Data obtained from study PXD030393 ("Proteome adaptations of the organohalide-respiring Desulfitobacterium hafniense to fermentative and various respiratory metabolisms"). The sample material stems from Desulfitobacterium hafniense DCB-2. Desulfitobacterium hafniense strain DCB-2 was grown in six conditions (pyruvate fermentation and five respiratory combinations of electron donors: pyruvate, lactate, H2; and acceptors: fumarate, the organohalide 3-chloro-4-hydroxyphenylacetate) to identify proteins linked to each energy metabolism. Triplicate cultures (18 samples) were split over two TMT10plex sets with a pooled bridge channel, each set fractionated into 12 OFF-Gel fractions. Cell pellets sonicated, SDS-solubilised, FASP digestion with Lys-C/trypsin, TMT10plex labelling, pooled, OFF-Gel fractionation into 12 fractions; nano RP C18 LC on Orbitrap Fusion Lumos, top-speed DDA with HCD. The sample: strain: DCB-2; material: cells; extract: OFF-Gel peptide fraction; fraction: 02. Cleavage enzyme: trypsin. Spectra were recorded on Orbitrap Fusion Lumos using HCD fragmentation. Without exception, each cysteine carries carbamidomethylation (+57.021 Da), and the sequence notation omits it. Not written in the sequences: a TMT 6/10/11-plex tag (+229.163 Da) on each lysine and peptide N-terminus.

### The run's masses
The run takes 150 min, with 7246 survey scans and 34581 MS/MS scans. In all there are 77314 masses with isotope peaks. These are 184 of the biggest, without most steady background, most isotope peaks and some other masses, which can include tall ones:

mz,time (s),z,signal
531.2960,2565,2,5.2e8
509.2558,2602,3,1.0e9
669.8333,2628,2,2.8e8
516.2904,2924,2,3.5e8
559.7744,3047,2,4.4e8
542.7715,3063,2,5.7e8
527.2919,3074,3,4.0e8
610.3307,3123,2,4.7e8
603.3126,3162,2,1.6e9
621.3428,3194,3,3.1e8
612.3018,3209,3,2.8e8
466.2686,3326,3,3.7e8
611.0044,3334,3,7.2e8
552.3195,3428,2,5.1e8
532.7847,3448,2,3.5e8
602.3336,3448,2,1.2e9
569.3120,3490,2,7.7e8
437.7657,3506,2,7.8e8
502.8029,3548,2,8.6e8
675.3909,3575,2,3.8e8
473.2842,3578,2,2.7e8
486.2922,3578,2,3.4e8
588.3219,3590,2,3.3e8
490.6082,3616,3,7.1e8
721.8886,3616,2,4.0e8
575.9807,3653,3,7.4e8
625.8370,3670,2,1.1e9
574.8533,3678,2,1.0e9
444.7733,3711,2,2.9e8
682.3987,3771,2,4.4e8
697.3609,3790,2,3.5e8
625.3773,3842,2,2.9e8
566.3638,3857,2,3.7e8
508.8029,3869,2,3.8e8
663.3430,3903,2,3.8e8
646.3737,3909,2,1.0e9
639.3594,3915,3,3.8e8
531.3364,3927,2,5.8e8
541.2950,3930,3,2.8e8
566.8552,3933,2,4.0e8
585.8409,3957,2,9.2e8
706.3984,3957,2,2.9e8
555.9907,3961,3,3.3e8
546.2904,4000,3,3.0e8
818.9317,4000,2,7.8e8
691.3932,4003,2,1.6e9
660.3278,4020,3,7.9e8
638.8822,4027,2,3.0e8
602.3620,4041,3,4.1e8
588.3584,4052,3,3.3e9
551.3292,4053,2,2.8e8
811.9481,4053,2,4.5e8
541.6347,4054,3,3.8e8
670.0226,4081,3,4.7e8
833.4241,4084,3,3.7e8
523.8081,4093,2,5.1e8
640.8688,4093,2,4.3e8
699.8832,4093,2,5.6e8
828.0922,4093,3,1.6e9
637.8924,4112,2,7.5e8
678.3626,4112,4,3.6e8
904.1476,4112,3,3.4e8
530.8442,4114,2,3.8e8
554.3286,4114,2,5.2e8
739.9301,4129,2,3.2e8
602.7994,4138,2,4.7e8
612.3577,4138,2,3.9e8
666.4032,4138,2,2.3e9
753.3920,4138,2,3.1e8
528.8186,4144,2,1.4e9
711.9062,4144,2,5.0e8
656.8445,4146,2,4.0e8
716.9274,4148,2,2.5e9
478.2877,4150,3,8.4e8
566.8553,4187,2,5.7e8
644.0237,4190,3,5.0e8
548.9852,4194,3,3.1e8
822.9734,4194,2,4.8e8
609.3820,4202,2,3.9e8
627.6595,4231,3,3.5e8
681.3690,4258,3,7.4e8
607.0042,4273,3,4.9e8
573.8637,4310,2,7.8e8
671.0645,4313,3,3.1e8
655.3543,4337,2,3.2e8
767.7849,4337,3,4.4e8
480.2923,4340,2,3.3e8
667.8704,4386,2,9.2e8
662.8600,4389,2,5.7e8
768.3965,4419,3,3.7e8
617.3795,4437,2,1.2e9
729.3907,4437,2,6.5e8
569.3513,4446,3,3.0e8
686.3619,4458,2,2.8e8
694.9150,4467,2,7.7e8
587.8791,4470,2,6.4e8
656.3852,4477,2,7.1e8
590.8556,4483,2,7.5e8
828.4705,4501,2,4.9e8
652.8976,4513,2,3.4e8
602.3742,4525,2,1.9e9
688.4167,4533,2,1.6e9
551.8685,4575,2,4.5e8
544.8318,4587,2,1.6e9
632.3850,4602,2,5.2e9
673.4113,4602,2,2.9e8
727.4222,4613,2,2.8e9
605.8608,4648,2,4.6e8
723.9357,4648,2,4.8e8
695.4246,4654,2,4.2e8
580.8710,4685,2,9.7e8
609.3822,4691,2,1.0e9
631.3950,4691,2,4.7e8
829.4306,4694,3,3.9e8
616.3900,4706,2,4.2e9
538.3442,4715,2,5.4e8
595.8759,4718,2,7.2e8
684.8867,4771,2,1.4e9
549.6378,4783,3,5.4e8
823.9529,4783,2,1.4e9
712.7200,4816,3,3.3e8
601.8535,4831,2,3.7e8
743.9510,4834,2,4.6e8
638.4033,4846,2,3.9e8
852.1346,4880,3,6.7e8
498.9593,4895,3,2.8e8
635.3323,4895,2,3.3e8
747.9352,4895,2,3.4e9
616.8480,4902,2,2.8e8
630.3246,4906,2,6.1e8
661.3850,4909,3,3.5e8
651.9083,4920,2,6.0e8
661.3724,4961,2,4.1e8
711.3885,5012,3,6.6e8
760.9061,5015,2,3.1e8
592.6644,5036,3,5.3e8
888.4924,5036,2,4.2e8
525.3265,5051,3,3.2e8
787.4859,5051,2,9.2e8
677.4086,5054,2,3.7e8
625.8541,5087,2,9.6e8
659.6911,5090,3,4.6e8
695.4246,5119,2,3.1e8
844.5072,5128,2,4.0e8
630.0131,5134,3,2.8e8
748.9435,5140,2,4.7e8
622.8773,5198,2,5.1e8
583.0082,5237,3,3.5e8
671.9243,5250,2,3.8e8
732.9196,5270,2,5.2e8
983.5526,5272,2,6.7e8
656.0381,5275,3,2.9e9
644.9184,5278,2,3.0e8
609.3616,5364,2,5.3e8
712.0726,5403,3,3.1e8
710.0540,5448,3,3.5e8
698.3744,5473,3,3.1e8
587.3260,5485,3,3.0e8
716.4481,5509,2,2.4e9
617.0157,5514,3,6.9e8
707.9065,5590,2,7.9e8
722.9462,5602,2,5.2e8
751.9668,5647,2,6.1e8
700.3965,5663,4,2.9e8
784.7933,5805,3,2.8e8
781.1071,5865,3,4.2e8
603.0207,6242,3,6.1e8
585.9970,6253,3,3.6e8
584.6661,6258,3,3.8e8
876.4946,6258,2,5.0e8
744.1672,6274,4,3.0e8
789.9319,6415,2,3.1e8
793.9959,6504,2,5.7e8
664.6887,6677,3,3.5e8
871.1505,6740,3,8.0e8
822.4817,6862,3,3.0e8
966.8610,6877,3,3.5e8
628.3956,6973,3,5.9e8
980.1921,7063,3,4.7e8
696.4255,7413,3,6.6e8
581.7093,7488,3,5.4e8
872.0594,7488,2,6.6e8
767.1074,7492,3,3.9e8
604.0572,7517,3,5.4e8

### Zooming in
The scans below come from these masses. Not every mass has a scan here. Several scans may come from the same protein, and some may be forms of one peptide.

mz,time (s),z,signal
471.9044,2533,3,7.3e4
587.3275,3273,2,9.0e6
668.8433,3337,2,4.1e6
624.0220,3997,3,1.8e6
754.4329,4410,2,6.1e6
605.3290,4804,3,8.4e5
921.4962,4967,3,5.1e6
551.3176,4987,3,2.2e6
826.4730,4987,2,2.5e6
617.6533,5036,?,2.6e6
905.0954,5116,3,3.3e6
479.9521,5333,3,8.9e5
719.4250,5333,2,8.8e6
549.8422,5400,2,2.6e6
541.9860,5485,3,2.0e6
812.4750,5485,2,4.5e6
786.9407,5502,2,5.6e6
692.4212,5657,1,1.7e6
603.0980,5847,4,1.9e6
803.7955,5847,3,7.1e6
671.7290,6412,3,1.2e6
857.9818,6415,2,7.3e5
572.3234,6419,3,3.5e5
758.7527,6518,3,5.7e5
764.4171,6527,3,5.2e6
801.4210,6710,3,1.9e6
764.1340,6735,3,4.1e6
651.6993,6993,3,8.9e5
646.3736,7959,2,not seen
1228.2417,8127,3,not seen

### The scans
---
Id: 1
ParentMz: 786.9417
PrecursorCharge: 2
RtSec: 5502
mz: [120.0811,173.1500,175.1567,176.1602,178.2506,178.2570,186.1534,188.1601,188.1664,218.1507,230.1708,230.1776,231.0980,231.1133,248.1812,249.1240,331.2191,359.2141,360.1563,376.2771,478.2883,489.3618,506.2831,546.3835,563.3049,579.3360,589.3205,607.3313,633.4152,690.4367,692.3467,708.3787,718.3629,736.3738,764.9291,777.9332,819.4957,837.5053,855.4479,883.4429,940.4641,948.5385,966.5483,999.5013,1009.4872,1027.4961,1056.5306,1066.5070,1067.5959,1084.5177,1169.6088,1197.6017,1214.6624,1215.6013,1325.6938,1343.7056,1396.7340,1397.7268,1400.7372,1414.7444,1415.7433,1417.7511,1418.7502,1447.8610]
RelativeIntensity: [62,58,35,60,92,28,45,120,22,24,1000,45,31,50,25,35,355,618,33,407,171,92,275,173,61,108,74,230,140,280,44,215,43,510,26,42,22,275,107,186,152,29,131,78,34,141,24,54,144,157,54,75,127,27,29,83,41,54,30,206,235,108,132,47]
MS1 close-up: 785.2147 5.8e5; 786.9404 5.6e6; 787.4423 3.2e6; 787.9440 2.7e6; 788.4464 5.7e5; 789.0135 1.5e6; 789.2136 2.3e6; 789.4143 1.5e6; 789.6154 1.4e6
Best candidate: EFTEFGSGLK
Confidence in the match: very strong, 99%
Could also be: none found
Labelled peaks:
tag ion: 230.17
b1: 359.21
b4: 736.37
y1: 376.28
a1: 331.22
y5: 690.44
b2: 506.28
y6: 837.51
b3: 607.33
a4: 708.38
b5: 883.44
y3: 546.38
a2: 478.29
b8: 1084.52
b6: 940.46
y8: 1067.60
b7: 1027.50
y4: 633.42
y7: 966.55
y9: 1214.66
a3: 579.34
a5: 855.45
y2: 489.36
a7: 999.50
b9: 1197.60
b3-H2O: 589.32
immonium F: 120.08
a9: 1169.61
b8-H2O: 1066.51
int FT-H2O: 231.11
b4-H2O: 718.36
precursor-H2O^2+: 777.93
int FT: 249.12
b7-H2O: 1009.49
int TE: 231.10
y7-H2O: 948.54
y6-H2O: 819.50

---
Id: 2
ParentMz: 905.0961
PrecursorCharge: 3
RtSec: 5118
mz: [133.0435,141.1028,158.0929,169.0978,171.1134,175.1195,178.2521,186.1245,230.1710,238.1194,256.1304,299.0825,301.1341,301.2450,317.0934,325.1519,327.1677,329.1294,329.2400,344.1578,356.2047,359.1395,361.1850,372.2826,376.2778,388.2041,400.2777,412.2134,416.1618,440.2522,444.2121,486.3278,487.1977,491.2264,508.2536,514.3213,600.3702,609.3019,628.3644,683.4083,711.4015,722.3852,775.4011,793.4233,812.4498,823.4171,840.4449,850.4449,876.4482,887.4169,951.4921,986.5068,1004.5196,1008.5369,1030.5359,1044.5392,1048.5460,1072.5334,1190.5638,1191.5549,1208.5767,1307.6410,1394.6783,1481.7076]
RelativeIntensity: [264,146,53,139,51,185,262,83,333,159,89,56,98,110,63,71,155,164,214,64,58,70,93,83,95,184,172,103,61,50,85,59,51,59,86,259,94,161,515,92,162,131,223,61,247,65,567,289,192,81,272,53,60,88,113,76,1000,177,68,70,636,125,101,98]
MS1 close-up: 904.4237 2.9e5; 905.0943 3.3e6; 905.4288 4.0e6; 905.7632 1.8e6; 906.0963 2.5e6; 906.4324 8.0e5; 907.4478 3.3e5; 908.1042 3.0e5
Best candidate: VANNM(ox)EPACSSVCPTGALTFGER
Confidence in the match: very strong, 99%
Could also be: none found
Labelled peaks:
y10: 1048.55
y11: 1208.58
b6-CH4SO: 840.44
b4: 628.36
tag ion: 230.17
y8: 850.44
y9: 951.49
immonium C(cam): 133.04
b3: 514.32
b5: 775.40
b1: 329.24
y1: 175.12
b8: 1072.53
b2: 400.28
int PAC: 329.13
b5-CH4SO: 711.40
y5: 609.30
int PTG-H2O: 238.12
int PTGA: 327.17
int PA-CO: 141.10
int PA: 169.10
y6: 722.39
y12: 1307.64
y10-H2O: 1030.54
a1: 301.25
y13: 1394.68
y14: 1481.71
a4: 600.37
y3: 361.19
int PTG: 256.13
b8-CH4SO: 1008.54
y4: 508.25
a2: 372.28
b6-NH3: 887.42
a8: 1044.54
int CPT: 359.14
y11-NH3: 1191.55
y11-H2O: 1190.56
y3-NH3: 344.16
int PACS: 416.16
y7: 793.42
y4-NH3: 491.23
a3: 486.33
y1-NH3: 158.09
int PTGAL: 440.25

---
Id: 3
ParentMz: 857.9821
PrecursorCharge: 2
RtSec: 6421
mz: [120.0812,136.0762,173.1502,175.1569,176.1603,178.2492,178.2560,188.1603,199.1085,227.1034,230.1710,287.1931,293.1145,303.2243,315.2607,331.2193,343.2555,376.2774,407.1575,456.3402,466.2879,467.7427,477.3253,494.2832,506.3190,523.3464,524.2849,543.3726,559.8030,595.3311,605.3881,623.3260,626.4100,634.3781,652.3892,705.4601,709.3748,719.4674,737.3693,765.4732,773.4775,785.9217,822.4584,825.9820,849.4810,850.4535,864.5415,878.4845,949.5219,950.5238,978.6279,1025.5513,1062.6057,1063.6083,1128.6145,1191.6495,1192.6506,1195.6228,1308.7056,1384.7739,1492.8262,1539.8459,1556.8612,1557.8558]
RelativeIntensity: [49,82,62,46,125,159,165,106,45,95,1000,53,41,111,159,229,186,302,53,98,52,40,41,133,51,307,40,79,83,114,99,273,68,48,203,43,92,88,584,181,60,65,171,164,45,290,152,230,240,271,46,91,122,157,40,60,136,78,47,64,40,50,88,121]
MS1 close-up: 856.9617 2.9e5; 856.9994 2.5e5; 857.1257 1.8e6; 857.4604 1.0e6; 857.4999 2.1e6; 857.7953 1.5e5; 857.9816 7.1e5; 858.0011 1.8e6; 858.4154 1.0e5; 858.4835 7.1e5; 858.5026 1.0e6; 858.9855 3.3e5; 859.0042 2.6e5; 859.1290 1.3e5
Best candidate: ILSM(ox)FPEEFK
Confidence in the match: very strong, 99%
Could also be: none found
Labelled peaks:
tag ion: 230.17
y2: 523.35
y1: 376.28
y5: 878.48
y3: 652.39
b1: 343.26
precursor-CH4SO^2+: 825.98
a1: 315.26
b2: 456.34
y6: 1025.55
b3: 543.37
y8-CH4SO: 1195.62
b4-CH4SO: 626.41
b5-CH4SO: 773.48
y2-NH3: 506.32
immonium F: 120.08
y3-H2O: 634.38
y9-CH4SO: 1308.71
b8-CH4SO: 1128.61

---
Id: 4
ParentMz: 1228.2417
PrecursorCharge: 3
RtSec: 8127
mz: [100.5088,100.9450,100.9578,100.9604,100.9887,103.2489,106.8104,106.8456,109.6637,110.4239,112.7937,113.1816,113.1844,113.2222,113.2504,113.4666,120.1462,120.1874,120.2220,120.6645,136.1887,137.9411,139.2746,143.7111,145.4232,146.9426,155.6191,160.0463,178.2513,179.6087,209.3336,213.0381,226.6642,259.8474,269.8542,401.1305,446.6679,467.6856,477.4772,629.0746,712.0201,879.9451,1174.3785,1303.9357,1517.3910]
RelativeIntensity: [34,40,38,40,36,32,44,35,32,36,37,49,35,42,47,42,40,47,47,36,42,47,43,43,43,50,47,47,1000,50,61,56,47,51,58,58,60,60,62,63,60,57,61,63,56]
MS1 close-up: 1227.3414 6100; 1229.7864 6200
Best candidate: no confident match

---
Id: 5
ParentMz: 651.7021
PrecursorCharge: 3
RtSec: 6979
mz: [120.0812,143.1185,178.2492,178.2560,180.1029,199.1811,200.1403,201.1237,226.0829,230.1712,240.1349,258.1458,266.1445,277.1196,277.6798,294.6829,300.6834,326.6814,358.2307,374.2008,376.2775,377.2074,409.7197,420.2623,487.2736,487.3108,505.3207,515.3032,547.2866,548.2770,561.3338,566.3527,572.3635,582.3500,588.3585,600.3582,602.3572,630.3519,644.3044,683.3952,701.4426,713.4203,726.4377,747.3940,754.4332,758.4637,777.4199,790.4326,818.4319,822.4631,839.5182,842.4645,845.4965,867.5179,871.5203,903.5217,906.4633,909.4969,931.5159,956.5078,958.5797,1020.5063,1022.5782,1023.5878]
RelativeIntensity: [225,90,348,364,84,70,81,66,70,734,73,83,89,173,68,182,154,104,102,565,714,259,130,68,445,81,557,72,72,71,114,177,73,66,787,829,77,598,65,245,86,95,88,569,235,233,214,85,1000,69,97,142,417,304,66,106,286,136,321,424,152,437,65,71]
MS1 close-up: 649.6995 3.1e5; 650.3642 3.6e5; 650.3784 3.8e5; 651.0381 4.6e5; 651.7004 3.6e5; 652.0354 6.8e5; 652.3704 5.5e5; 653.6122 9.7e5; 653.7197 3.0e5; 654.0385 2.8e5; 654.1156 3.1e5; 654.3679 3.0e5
Best candidate: QELM(ox)ALLSGLM(ox)EK
Confidence in the match: very strong, 99%
Could also be: none found
Labelled peaks:
b5: 818.43
b3: 600.36
y3-CH4SO: 588.36
tag ion: 230.17
y1: 376.28
b4: 747.39
y2: 505.32
b2: 487.27
y6-CH4SO: 845.50
b6: 931.52
b6-CH4SO: 867.52
b4-CH4SO: 683.40
b5-CH4SO: 754.43
y5-CH4SO: 758.46
y3-CH4SO^2+: 294.68
y7-CH4SO: 958.58
y6: 909.50
a6: 903.52
y3^2+: 326.68
b1: 358.23
y4-CH4SO: 701.44
a5: 790.43
int LSG: 258.15
y2-H2O: 487.31
int LSG-H2O: 240.13
a3: 572.36
y7 isotope: 1023.59
y5: 822.46
b3-H2O: 582.35
y7: 1022.58

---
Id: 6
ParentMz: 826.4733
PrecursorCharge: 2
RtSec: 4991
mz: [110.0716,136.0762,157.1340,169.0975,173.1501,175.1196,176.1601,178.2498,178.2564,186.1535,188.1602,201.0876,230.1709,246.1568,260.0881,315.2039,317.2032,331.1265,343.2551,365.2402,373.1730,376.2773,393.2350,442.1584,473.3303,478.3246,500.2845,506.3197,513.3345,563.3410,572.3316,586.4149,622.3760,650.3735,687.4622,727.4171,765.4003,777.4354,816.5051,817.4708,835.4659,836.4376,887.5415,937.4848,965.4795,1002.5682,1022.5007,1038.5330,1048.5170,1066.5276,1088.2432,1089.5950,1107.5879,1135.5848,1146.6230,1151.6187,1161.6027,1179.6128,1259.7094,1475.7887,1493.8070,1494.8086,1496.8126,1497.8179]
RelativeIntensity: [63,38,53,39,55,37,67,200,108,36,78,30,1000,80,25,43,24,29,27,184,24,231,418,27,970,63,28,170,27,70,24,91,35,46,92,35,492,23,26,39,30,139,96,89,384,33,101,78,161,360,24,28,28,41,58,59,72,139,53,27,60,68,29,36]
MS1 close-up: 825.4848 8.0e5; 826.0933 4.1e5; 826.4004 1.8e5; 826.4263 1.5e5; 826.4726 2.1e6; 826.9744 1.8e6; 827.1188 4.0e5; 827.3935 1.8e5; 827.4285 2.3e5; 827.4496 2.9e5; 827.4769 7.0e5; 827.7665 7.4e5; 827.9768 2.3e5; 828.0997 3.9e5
Best candidate: YLGSDAETLPK
Confidence in the match: very strong, 99%
Could also be: none found
Labelled peaks:
tag ion: 230.17
y2: 473.33
b5: 765.40
b1: 393.24
b7: 965.48
b8: 1066.53
y1: 376.28
a1: 365.24
b2: 506.32
b8-H2O: 1048.52
b9: 1179.61
b6: 836.44
y6: 887.54
y4: 687.46
y3: 586.41
a7: 937.48
a8: 1038.53
b9-H2O: 1161.60
b3: 563.34
a2: 478.32
a9: 1151.62
y9: 1146.62
y10: 1259.71
b4: 650.37
precursor-H2O^2+: 817.47
immonium Y: 136.08
a4: 622.38
y7: 1002.57
int AE: 201.09
int GSDA: 331.13
y8: 1089.60
y5: 816.51
int GSD: 260.09
int LGSD: 373.17

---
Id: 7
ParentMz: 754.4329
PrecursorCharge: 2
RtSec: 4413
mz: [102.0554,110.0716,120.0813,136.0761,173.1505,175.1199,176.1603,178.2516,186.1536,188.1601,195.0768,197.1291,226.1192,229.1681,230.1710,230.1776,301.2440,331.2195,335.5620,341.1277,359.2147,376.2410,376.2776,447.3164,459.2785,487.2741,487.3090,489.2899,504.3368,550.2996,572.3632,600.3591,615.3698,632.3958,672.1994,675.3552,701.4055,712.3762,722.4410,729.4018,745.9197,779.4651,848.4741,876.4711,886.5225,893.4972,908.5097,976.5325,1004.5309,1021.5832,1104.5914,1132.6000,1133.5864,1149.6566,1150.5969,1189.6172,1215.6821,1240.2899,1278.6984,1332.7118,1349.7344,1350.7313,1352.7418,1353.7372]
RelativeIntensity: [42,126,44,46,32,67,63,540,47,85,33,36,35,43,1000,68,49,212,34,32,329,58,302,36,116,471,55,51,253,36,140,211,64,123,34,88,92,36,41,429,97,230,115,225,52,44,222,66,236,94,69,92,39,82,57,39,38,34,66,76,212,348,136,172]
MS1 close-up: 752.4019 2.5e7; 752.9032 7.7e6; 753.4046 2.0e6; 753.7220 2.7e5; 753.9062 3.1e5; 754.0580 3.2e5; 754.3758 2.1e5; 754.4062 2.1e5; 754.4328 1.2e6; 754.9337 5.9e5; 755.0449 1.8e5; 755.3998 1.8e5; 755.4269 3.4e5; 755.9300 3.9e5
Best candidate: EQLEFQQK
Confidence in the match: very strong, 99%
Could also be: none found
Labelled peaks:
tag ion: 230.17
b2: 487.27
b4: 729.40
b1: 359.21
y1: 376.28
y2: 504.34
b6: 1004.53
y4: 779.47
b5: 876.47
y5: 908.51
a1: 331.22
b3: 600.36
a3: 572.36
y3: 632.40
a2: 459.28
a5: 848.47
precursor-NH3^2+: 745.92
a4: 701.41
b7: 1132.60
y7: 1149.66
a7: 1104.59
a6: 976.53
y3-NH3: 615.37
y2-NH3: 487.31
immonium F: 120.08
immonium E: 102.06
b4-NH3: 712.38

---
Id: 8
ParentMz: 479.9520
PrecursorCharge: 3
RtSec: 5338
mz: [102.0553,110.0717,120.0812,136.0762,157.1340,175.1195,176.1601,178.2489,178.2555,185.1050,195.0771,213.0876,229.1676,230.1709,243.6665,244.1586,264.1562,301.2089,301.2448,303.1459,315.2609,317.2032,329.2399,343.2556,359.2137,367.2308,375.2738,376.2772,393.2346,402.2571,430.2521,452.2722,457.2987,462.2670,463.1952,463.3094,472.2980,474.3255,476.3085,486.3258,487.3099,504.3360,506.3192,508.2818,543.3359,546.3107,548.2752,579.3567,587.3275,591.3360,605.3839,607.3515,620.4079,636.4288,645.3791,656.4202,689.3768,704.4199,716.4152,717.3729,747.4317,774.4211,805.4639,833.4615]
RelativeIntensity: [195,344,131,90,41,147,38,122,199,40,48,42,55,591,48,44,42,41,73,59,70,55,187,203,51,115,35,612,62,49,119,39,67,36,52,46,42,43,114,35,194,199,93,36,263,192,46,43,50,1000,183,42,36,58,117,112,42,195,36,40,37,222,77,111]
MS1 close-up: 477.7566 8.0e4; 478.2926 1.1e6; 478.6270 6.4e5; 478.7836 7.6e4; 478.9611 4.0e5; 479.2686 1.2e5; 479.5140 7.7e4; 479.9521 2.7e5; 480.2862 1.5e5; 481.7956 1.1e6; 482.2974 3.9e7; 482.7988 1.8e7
Best candidate: VFDLETQK
Confidence in the match: very strong, 98%
Could also be: none found
Labelled peaks:
b3: 591.34
y1: 376.28
tag ion: 230.17
y2: 504.34
immonium E: 102.06
b4: 704.42
y2-NH3: 487.31
b1: 329.24
y3: 605.38
immonium F: 120.08
b2: 476.31
b5: 833.46
a5: 805.46
a1: 301.24
y2-NH3^2+: 244.16
y4-H2O: 716.42
y2-H2O: 486.33

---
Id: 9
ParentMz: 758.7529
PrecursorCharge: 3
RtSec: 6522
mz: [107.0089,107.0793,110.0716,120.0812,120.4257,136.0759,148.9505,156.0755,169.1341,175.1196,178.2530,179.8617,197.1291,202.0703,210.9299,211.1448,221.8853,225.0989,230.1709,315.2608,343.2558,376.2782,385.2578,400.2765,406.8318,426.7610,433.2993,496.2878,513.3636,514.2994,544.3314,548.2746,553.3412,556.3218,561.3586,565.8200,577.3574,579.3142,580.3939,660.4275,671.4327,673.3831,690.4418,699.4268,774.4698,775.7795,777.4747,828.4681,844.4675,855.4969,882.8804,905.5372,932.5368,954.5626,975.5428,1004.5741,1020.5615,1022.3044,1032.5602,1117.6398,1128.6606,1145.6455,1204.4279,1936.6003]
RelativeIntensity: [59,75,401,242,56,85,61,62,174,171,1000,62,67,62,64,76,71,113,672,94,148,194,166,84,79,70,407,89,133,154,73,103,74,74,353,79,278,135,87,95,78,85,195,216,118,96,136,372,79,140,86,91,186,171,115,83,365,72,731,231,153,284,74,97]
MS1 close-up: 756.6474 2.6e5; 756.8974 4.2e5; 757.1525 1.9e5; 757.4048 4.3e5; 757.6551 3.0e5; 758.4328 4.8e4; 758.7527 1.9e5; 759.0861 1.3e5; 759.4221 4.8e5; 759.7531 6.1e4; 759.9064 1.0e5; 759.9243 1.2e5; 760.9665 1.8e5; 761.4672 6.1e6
Best candidate: FSLLSQDHYVILDEPLR
Confidence in the match: very strong, 99%
Could also be: none found
Labelled peaks:
tag ion: 230.17
immonium H: 110.07
b7: 1020.56
b3: 577.36
immonium F: 120.08
y9: 1117.64
b4: 690.44
y1: 175.12
y8: 954.56
y3: 385.26
y4: 514.30
y7: 855.50
b5: 777.47
b8^2+: 579.31
b6: 905.54
y4-H2O: 496.29
immonium Y: 136.08

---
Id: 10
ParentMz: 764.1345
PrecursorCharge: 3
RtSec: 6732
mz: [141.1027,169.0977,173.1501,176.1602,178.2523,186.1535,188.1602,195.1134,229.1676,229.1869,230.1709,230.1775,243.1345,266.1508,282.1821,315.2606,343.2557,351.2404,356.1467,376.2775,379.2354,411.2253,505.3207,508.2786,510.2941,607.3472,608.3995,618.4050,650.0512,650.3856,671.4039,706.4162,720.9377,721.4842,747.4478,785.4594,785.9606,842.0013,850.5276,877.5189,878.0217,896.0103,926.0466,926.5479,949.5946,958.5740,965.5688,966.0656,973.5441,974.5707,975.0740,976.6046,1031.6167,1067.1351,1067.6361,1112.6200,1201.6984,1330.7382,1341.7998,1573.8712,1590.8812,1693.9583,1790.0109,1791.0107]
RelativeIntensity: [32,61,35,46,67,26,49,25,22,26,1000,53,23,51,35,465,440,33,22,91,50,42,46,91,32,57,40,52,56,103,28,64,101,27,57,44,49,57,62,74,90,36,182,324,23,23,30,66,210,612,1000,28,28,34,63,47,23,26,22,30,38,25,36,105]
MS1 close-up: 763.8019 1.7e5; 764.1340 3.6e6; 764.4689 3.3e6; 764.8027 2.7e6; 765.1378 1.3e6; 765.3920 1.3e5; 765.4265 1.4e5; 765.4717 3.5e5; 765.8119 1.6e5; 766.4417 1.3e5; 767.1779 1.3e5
Best candidate: IPPALEVVIRPEELEK
Confidence in the match: very strong, 99%
Could also be: none found
Labelled peaks:
y15^2+ isotope: 975.07
tag ion: 230.17
y15^2+: 974.57
a1: 315.26
b1: 343.26
y14^2+ isotope: 926.55
y6: 973.54
y14^2+: 926.05
y15^3+ isotope: 650.39
y10^2+: 720.94
y1: 376.28
int PPALE: 508.28
y13^2+ isotope: 878.02
y13^2+: 877.52
y15-NH3^2+: 966.07
b6: 850.53
int PA: 169.10
y4: 747.45
int PPALEV: 607.35
y12^2+: 842.00
y15^3+: 650.05
y3: 618.41
int PPA: 266.15
int PPAL: 379.24
y11^2+ isotope: 785.96
y7-NH3: 1112.62
y2: 505.32
y11^2+: 785.46
int PALE: 411.23
b4: 608.40
int PAL: 282.18
int PA-CO: 141.10
int PALEV: 510.29
y15-H2O^2+: 965.57
y9^2+: 671.40
b5: 721.48
int PP: 195.11
b7: 949.59
int LE: 243.13
y9: 1341.80
int PEE: 356.15

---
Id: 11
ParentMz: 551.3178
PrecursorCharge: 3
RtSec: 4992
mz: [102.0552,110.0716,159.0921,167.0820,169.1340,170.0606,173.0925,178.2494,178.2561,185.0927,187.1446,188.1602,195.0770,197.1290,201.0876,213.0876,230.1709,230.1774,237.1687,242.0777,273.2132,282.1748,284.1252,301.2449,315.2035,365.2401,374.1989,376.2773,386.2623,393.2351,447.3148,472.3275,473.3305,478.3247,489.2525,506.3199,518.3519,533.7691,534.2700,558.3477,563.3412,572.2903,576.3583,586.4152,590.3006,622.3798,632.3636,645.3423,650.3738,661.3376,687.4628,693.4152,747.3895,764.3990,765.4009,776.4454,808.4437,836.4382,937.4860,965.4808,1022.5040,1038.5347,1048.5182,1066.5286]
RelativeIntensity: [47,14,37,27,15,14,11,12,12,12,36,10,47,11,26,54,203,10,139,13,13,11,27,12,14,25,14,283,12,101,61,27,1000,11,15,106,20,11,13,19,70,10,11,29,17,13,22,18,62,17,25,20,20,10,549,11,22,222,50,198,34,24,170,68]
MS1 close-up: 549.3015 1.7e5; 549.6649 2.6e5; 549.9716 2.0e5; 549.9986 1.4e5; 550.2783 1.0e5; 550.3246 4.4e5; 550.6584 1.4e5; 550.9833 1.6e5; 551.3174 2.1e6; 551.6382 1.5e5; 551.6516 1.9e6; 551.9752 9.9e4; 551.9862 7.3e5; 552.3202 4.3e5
The same neutral mass as scan 6, at another charge and at about the same time. Shared peaks include scan 6's b5, b6, b7, b8, y1, y2, y3 and y4.
Best candidate: YLGSDAETLPK
Confidence in the match: very strong, 99%
Could also be: none found
Labelled peaks:
y2: 473.33
b5: 765.40
y1: 376.28
b6: 836.44
tag ion: 230.17
b7: 965.48
b8-H2O: 1048.52
y2^2+: 237.17
b2: 506.32
b1: 393.24
b3: 563.34
b8: 1066.53
b4: 650.37
a7: 937.49
immonium E: 102.06
y3: 586.42
int AE: 201.09
y4: 687.46
a1: 365.24
a8: 1038.53
b4-H2O: 632.36
a6: 808.44
b5-H2O: 747.39
a4: 622.38
a2: 478.32
int AE-CO: 173.09

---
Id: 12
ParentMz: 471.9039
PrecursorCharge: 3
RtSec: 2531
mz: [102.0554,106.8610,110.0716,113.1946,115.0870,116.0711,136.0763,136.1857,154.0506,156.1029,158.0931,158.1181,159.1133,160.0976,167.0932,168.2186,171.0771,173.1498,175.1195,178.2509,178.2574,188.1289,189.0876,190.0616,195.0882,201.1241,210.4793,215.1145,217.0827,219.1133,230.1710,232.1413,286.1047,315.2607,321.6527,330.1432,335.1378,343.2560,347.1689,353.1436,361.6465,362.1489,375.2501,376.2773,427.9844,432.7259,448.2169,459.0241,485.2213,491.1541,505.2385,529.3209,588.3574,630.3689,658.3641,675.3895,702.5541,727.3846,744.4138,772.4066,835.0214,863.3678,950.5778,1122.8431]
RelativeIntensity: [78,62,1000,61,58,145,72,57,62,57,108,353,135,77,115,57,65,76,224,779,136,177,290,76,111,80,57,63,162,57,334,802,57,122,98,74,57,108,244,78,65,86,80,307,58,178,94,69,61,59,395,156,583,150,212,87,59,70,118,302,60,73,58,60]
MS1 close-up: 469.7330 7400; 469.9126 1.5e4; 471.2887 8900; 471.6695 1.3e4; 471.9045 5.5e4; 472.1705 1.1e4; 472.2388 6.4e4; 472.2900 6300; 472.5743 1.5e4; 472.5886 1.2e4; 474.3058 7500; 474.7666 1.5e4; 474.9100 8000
Best candidate: none found

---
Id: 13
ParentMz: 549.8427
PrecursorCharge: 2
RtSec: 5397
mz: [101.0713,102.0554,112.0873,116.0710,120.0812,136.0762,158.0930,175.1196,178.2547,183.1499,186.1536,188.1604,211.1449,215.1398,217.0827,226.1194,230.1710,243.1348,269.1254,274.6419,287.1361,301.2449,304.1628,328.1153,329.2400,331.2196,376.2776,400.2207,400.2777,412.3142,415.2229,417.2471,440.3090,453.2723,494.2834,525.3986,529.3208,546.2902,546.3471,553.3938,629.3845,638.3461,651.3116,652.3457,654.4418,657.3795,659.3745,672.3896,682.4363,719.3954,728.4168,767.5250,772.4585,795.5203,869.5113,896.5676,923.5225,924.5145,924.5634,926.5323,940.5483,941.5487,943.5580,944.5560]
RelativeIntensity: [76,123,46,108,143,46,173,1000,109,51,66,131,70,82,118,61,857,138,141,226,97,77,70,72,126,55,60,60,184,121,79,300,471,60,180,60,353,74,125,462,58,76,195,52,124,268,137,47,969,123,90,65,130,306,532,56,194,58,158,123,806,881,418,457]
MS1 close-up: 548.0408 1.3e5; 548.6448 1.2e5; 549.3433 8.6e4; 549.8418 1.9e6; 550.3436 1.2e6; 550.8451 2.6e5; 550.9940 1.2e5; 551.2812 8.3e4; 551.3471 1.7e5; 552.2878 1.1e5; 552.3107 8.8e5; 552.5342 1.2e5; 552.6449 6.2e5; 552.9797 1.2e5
Best candidate: PLLELER
Confidence in the match: very strong, 99%
Could also be: none found
Labelled peaks:
y1: 175.12
b4: 682.44
tag ion: 230.17
b2: 440.31
b3: 553.39
b5: 795.52
y3: 417.25
y1-NH3: 158.09
b6: 924.56
y5: 659.37
y6: 772.46
a4: 654.44
immonium E: 102.06
a2: 412.31
y2-NH3: 287.14
y4: 546.29
y2: 304.16
a5: 767.53
a3: 525.40
y3-NH3: 400.22
a6: 896.57
immonium R-NH3: 112.09

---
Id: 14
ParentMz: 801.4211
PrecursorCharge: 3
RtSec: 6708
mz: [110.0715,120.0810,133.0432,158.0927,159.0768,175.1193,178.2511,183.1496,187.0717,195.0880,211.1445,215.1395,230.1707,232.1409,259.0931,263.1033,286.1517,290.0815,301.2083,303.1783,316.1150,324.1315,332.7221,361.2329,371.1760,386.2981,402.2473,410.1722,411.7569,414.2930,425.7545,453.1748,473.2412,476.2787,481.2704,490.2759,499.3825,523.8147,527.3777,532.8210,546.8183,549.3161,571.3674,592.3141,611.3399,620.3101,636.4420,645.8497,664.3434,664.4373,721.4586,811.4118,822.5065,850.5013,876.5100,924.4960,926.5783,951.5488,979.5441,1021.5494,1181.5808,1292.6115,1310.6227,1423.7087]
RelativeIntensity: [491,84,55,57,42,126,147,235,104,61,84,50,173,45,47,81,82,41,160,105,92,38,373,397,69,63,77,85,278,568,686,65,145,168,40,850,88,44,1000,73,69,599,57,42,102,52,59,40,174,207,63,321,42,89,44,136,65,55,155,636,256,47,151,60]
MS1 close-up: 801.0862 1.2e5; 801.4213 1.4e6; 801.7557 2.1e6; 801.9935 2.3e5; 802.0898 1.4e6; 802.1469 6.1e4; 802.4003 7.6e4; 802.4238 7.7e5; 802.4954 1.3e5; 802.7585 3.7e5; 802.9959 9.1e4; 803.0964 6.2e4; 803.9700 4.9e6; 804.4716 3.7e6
Best candidate: ALIHGEEIECPIFDFVAGR
Confidence in the match: very strong, 99%
Could also be: none found
Labelled peaks:
b3: 527.38
b7^2+: 490.28
b6^2+: 425.75
y9: 1021.55
y5: 549.32
b2: 414.29
immonium H: 110.07
b5^2+: 361.23
b4^2+: 332.72
y7: 811.41
y10: 1181.58
int PI-CO: 183.15
b4: 664.44
y6: 664.34
tag ion: 230.17
b1: 301.21
b7: 979.54
y11: 1310.62
int PIFD: 473.24
y8: 924.50
y1: 175.12
y3: 303.18
int GE: 187.07
b9^2+: 611.34
int GEE: 316.12
b6: 850.50
a3: 499.38
int FDF: 410.17
int PI: 211.14
immonium F: 120.08
y3-NH3: 286.15
int FD: 263.10
y4: 402.25
int CPI: 371.18
b8^2+: 546.82
int HGEE: 453.17
b5: 721.46
a2: 386.30
int HG: 195.09
y12: 1423.71
a4: 636.44
y1-NH3: 158.09
immonium C(cam): 133.04
a7: 951.55
int PIFDF: 620.31
int EE: 259.09
y11-H2O: 1292.61
y2: 232.14
int GE-CO: 159.08
a6: 822.51
int EC: 290.08
b7-H2O^2+: 481.27
int HGE: 324.13

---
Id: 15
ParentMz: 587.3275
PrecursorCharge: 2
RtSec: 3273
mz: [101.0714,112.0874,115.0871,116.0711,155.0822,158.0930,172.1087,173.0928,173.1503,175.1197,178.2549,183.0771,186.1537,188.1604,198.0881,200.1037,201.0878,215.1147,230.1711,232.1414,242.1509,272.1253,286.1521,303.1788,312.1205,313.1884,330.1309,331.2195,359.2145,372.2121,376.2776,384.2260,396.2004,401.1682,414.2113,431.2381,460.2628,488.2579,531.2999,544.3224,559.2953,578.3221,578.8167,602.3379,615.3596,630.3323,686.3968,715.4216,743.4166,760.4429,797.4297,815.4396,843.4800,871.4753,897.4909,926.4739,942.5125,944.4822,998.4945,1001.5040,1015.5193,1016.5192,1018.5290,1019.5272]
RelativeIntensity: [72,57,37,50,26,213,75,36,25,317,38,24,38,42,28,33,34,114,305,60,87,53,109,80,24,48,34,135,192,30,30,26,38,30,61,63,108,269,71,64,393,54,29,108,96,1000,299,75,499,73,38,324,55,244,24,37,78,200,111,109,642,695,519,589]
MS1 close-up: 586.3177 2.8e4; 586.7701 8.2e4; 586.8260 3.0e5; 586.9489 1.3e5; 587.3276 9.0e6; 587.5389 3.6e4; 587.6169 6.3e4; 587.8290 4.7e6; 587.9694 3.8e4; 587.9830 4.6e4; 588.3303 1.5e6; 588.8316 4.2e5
Best candidate: EEAALQAGR
Confidence in the match: very strong, 99%
Could also be: none found
Labelled peaks:
b4: 630.33
b5: 743.42
b3: 559.30
y8: 815.44
y1: 175.12
tag ion: 230.17
y7: 686.40
b2: 488.26
b6: 871.48
y1-NH3: 158.09
b1: 359.21
a1: 331.22
y2-NH3: 215.11
y3-NH3: 286.15
a4: 602.34
a2: 460.26
y6: 615.36
int LQ: 242.15
y3: 303.18
b7: 942.51
a5: 715.42
int QA-CO: 172.11
immonium Q: 101.07
a3: 531.30
y5: 544.32
y4: 431.24
y4-NH3: 414.21
y2: 232.14
immonium R-NH3: 112.09
a6: 843.48
precursor-H2O^2+: 578.32
int EAA: 272.13
int ALQ: 313.19
y8-H2O: 797.43
int EA-CO: 173.09
int EA: 201.09
int QA: 200.10
precursor-NH3^2+: 578.82
int AALQ: 384.23
int EA-H2O: 183.08

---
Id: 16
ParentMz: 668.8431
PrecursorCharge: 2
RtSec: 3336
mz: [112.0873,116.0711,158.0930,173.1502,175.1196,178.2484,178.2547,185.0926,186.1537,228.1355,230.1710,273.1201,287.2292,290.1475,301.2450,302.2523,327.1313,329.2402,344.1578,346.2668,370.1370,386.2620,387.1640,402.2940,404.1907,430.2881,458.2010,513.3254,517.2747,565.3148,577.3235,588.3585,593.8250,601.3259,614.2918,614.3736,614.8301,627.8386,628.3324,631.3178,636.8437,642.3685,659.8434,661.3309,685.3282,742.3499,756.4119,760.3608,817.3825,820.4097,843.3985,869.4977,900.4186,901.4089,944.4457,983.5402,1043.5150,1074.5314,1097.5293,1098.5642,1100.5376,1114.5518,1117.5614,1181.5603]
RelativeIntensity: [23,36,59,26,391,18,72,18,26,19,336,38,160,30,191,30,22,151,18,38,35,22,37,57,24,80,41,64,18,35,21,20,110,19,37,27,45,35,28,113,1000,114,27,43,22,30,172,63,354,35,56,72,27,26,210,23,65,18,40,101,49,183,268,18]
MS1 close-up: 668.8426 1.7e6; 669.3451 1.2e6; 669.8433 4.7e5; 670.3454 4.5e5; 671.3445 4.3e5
Best candidate: VTM(ox)Q(deam)NLNDR
Confidence in the match: very strong, 99%
Could also be: none found
Labelled peaks:
precursor-CH4SO^2+: 636.84
y1: 175.12
tag ion: 230.17
y8-CH4SO: 944.45
a1: 301.25
b5-CH4SO: 756.41
b1: 329.24
b4-CH4SO: 642.37
y5: 631.32
b8-CH4SO: 1098.56
b2: 430.29
b6-CH4SO: 869.50
b3-CH4SO: 513.33
y6: 760.36
y1-NH3: 158.09
a2: 402.29
y7-CH4SO: 843.40
y2-NH3: 273.12
y5-NH3: 614.29
y3-NH3: 387.16
b5: 820.41
y2: 290.15
y6-H2O: 742.35
precursor-H2O^2+: 659.84
y3: 404.19
immonium R-NH3: 112.09
b7-CH4SO: 983.54
b3: 577.32
y4: 517.27

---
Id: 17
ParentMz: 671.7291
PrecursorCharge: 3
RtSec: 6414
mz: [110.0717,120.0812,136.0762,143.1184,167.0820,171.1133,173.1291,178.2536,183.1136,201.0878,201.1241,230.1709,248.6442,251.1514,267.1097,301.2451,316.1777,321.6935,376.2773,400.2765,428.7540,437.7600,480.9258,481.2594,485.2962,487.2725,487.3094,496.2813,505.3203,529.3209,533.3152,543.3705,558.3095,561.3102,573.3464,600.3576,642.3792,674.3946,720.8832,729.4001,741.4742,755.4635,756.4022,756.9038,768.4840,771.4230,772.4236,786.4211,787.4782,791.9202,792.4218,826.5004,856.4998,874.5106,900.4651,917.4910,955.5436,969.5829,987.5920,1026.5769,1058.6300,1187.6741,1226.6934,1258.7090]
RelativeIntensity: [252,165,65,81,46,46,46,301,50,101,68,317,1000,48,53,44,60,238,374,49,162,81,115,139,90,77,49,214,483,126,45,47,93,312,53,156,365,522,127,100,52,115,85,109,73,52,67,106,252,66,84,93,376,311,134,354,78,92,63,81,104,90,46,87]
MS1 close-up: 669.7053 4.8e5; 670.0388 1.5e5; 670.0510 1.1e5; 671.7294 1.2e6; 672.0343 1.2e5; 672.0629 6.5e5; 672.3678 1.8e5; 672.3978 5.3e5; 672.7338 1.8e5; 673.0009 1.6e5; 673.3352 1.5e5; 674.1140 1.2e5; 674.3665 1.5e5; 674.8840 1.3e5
Best candidate: TTELISLAEALHEK
Confidence in the match: very strong, 99%
Could also be: none found
Labelled peaks:
b4: 674.39
y2: 505.32
b6-H2O: 856.50
y1: 376.28
y3: 642.38
tag ion: 230.17
b3: 561.31
b6: 874.51
immonium H: 110.07
b5: 787.48
y3^2+: 321.69
y4: 755.46
b8: 1058.63
int AE: 201.09
y5: 826.50
b7-H2O: 969.58
b9: 1187.67
b10: 1258.71
y7: 1026.58
y6: 955.54
int IS: 201.12
b7: 987.59
int HE: 267.11
int IS-H2O: 183.11
y2-H2O: 487.31
int LH: 251.15
y9: 1226.69
int IS-CO: 173.13
a3: 533.32

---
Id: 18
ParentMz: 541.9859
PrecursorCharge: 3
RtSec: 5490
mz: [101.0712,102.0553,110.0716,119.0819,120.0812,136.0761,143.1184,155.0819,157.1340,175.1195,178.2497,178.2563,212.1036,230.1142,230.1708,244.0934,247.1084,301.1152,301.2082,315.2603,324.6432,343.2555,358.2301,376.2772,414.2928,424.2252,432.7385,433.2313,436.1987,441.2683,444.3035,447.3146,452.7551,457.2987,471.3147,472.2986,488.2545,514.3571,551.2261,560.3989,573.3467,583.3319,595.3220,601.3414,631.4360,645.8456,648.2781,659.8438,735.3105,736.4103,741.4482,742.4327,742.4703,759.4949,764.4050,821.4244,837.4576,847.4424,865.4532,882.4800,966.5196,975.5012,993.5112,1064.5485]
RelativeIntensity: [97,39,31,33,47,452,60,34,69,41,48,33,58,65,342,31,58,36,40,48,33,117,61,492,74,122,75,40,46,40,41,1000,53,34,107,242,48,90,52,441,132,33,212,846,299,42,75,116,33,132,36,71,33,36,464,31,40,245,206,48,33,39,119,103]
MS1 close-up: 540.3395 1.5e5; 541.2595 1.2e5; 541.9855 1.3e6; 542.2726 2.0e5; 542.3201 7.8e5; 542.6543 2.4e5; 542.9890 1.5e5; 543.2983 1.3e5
Best candidate: LEEYTQALAK
Confidence in the match: very strong, 99%
Could also be: none found
Labelled peaks:
y2: 447.31
b3: 601.34
y1: 376.28
b4: 764.41
immonium Y: 136.08
y3: 560.40
tag ion: 230.17
y4: 631.44
b5-H2O: 847.44
b2: 472.30
b5: 865.45
a3: 573.35
a4: 736.41
b6: 993.51
b1: 343.26
b7: 1064.55
immonium Q: 101.07
int TQ: 230.11
int TQ-H2O: 212.10
a1: 315.26
a2: 444.30
a5: 837.46
immonium E: 102.06
b6-H2O: 975.50
y5: 759.49
y5-NH3: 742.47
b3-H2O: 583.33

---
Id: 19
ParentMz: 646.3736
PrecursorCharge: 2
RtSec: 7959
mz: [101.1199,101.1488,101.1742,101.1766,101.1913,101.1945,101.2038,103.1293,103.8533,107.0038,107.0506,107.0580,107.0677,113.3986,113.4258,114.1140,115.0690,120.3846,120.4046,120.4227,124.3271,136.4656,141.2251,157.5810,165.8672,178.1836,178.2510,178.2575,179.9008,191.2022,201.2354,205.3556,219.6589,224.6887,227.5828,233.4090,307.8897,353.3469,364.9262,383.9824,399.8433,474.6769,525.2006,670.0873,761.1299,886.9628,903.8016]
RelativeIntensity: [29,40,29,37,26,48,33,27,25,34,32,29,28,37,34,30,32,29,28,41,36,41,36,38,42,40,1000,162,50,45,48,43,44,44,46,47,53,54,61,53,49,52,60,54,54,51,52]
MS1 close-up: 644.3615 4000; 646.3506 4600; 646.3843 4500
Best candidate: unidentified

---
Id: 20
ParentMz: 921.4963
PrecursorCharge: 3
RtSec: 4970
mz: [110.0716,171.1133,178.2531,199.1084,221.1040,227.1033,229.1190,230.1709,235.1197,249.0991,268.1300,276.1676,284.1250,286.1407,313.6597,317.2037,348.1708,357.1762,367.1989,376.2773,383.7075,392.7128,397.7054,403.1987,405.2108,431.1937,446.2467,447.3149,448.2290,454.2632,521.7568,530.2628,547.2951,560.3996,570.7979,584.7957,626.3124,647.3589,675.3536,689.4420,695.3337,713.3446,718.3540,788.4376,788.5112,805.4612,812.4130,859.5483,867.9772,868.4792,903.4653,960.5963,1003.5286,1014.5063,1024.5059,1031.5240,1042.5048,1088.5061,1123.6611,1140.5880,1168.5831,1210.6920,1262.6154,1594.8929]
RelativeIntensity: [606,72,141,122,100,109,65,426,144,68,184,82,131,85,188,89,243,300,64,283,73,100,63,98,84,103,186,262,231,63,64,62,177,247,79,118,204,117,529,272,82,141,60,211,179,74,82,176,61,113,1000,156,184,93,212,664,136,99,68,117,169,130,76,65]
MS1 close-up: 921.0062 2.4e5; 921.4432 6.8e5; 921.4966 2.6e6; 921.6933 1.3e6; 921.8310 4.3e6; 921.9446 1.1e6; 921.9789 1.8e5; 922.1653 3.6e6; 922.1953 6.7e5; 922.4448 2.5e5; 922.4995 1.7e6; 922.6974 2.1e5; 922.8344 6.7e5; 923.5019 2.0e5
Best candidate: SETQIDQHPTSVSYTAVELAK
Confidence in the match: very strong, 99%
Could also be: none found
Labelled peaks:
b6: 903.47
b7: 1031.52
immonium H: 110.07
b4: 675.35
tag ion: 230.17
int QID: 357.18
y1: 376.28
y4: 689.44
y2: 447.31
y3: 560.40
b5: 788.44
b2: 446.25
int PTS-H2O: 268.13
a7: 1003.53
y5: 788.51
b3: 547.30
y6: 859.55
b8: 1168.58
y7: 960.60
int HP: 235.12
y9: 1210.69
int PT: 199.11
b8^2+: 584.80
a4: 647.36
a8: 1140.59
b7-NH3: 1014.51
b1: 317.20
int PTS: 286.14
int AV: 171.11
y8: 1123.66
int ID: 229.12
y13: 1594.89
b11-H2O^2+: 718.35

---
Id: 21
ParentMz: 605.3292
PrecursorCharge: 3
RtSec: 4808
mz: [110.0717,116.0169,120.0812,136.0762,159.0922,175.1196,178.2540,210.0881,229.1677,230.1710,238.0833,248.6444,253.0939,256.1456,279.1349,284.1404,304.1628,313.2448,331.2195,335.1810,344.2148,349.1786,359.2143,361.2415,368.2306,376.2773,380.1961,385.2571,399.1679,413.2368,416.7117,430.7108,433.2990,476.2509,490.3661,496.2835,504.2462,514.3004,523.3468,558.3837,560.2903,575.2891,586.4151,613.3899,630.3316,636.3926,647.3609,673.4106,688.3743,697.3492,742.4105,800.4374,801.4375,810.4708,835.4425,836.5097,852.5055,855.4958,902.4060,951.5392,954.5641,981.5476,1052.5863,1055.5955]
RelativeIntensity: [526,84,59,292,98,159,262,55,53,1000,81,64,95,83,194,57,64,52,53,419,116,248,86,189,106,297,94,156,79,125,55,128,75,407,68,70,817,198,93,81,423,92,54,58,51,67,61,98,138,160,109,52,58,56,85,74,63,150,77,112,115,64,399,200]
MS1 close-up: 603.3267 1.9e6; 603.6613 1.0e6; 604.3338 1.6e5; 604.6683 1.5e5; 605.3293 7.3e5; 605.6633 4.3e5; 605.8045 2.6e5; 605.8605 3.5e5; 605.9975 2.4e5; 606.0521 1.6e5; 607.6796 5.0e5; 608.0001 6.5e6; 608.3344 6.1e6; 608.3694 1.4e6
Compared with scan 9, the neutral mass is about 460.27 Da lighter. Recurring here: scan 9's y1, y3, y4, y7 and y8. Shifted by that mass, divided by the ion's charge: that scan's b7 to 560.29 (b3 here), b8^2+ to 349.18 (b4^2+ here).
Best candidate: SQDHYVILDEPLR
Confidence in the match: very strong, 99%
Could also be: none found
Labelled peaks:
tag ion: 230.17
immonium H: 110.07
b3: 560.29
immonium Y: 136.08
b4^2+: 349.18
y4: 514.30
b4: 697.35
y1: 175.12
y3: 385.26
y7: 855.50
b5^2+: 430.71
y8: 954.56
y6: 742.41
y3-NH3: 368.23

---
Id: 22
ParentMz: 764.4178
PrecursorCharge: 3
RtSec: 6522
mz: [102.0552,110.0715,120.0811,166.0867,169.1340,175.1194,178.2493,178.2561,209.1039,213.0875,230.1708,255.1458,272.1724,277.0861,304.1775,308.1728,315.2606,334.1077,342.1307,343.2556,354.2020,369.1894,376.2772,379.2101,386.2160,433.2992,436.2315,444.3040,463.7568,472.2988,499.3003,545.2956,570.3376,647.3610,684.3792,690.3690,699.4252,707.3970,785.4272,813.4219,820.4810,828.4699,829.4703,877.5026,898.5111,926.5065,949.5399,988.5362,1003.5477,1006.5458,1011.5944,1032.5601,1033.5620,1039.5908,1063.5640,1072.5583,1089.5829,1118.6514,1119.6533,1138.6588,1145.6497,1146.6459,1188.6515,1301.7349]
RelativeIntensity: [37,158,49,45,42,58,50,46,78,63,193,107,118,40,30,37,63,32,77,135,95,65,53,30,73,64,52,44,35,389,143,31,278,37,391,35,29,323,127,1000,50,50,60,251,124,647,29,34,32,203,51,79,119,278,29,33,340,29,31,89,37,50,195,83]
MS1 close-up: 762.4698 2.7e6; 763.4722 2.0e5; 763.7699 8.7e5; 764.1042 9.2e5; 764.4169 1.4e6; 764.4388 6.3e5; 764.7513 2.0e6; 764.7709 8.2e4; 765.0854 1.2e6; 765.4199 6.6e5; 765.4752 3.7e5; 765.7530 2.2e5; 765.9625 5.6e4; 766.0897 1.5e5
Best candidate: LEPDEILVM(ox)EGIHALNPR
Confidence in the match: very strong, 99%
Could also be: none found
Labelled peaks:
b5: 813.42
b6: 926.51
b4: 684.38
b2: 472.30
y10-CH4SO: 1089.58
y6: 707.40
y5: 570.34
b7: 1039.59
y8: 877.50
y9: 1006.55
y11-CH4SO: 1188.65
tag ion: 230.17
immonium H: 110.07
y4: 499.30
b1: 343.26
a5: 785.43
a6: 898.51
y2: 272.17
y2-NH3: 255.15
y6^2+: 354.20
b8: 1138.66
y12-CH4SO: 1301.73
int HA: 209.10
int EPD: 342.13
y3: 386.22
y3-NH3: 369.19
a1: 315.26
int PD: 213.09
y1: 175.12
int HALN: 436.23
a7: 1011.59
y7: 820.48
a2: 444.30
int M(ox)E: 277.09
immonium E: 102.06
int GIH: 308.17
y6-NH3: 690.37
y9-H2O: 988.54
int M(ox)EG: 334.11
int GIHA: 379.21

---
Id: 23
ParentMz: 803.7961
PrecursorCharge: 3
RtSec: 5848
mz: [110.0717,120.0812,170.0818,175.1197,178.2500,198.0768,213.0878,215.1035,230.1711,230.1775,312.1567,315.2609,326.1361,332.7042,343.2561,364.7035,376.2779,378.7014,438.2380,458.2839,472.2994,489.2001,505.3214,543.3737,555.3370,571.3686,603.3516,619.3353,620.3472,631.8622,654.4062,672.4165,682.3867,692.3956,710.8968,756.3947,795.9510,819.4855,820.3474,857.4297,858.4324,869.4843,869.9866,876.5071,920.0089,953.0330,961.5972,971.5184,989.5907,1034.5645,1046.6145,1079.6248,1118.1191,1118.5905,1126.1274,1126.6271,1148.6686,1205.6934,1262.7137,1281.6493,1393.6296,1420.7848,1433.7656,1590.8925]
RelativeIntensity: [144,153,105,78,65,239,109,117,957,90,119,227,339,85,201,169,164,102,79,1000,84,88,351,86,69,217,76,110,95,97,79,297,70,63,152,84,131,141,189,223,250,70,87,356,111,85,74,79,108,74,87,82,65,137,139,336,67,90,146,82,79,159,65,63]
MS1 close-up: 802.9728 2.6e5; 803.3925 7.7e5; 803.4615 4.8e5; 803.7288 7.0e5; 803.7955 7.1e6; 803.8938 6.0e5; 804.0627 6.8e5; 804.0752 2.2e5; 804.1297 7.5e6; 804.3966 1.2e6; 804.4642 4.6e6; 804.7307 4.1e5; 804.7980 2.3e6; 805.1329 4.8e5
Best candidate: IDITFGLGTGGGGGKDEK
Confidence in the match: very strong, 99%
Could also be: none found
Labelled peaks:
b2: 458.28
tag ion: 230.17
b6: 876.51
y2: 505.32
b4: 672.42
a1: 315.26
b3: 571.37
b1: 343.26
y1: 376.28
y11: 1420.78
immonium F: 120.08
y11^2+: 710.90
y9: 1262.71
b5: 819.49
y13^2+: 795.95
y15^2+: 920.01
b7: 989.59
y9^2+: 631.86
y3: 620.35
y8: 1205.69
y14^2+ isotope: 869.99
b8: 1046.61
a3: 543.37
b16^2+: 953.03
b4-H2O: 654.41
y8^2+: 603.35
a7: 961.60
y10^2+: 682.39
y14^2+: 869.48
y7: 1148.67
y13: 1590.89

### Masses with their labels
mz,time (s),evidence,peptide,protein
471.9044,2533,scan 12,unknown,-
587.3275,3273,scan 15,EEAALQAGR,hemA
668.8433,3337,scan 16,VTM(ox)Q(deam)NLNDR,"KRT10 of Homo sapiens (or a close relative), a contaminant"
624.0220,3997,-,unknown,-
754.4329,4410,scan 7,EQLEFQQK,mfd
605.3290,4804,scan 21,SQDHYVILDEPLR,mfd
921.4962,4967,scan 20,SETQIDQHPTSVSYTAVELAK,hemA
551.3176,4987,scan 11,YLGSDAETLPK,mfd
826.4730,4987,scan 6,YLGSDAETLPK,mfd
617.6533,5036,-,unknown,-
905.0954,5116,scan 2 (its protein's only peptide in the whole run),VANNM(ox)EPACSSVCPTGALTFGER,4Fe-4S ferredoxin iron-sulfur binding domain protein (B8FXM0) (rests on one peptide)
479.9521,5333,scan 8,VFDLETQK,mfd
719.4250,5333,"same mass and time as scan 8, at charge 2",VFDLETQK,mfd
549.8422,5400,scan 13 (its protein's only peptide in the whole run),PLLELER,"Ferric uptake regulator, Fur family (B8FT71) (rests on one peptide)"
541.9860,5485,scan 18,LEEYTQALAK,mfd
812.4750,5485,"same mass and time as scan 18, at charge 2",LEEYTQALAK,mfd
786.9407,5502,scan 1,EFTEFGSGLK,mfd
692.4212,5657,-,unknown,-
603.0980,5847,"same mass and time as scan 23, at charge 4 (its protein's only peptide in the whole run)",IDITFGLGTGGGGGKDEK,Sporulation protein YtfJ (B8FY84) (rests on one peptide)
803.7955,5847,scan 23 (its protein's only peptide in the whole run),IDITFGLGTGGGGGKDEK,Sporulation protein YtfJ (B8FY84) (rests on one peptide)
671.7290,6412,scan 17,TTELISLAEALHEK,Phosphoribulokinase/uridine kinase (B8G016)
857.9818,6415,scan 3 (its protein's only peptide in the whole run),ILSM(ox)FPEEFK,Colicin V production protein (B8G0J7) (rests on one peptide)
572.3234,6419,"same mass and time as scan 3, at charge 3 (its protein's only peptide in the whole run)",ILSM(ox)FPEEFK,Colicin V production protein (B8G0J7) (rests on one peptide)
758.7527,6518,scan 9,FSLLSQDHYVILDEPLR,mfd
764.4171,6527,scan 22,LEPDEILVM(ox)EGIHALNPR,Phosphoribulokinase/uridine kinase (B8G016)
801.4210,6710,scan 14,ALIHGEEIECPIFDFVAGR,Phosphoribulokinase/uridine kinase (B8G016)
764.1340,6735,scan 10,IPPALEVVIRPEELEK,mfd
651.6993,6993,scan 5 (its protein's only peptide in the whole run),QELM(ox)ALLSGLM(ox)EK,LUD domain-containing protein (B8FY60) (rests on one peptide)
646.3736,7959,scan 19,unknown,-
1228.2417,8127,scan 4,unknown,-

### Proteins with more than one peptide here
- Scans 1, 6, 7, 8, 9, 10, 11, 18 and 21: 8 peptides of Transcription-repair-coupling factor (mfd, B8FZB7). These scans cover residues 223-230, 240-255, 318-334, 337-344, 347-356, 578-588 and 982-991 of its 1197 residues.
- Scans 14, 17 and 22: 3 peptides of Phosphoribulokinase/uridine kinase (Dhaf_3054, B8G016). These scans cover residues 170-183, 272-290 and 300-317 of its 462 residues.
- Scans 15 and 20: 2 peptides of Glutamyl-tRNA reductase (hemA, B8G2M3). These scans cover residues 154-174 and 315-323 of its 443 residues.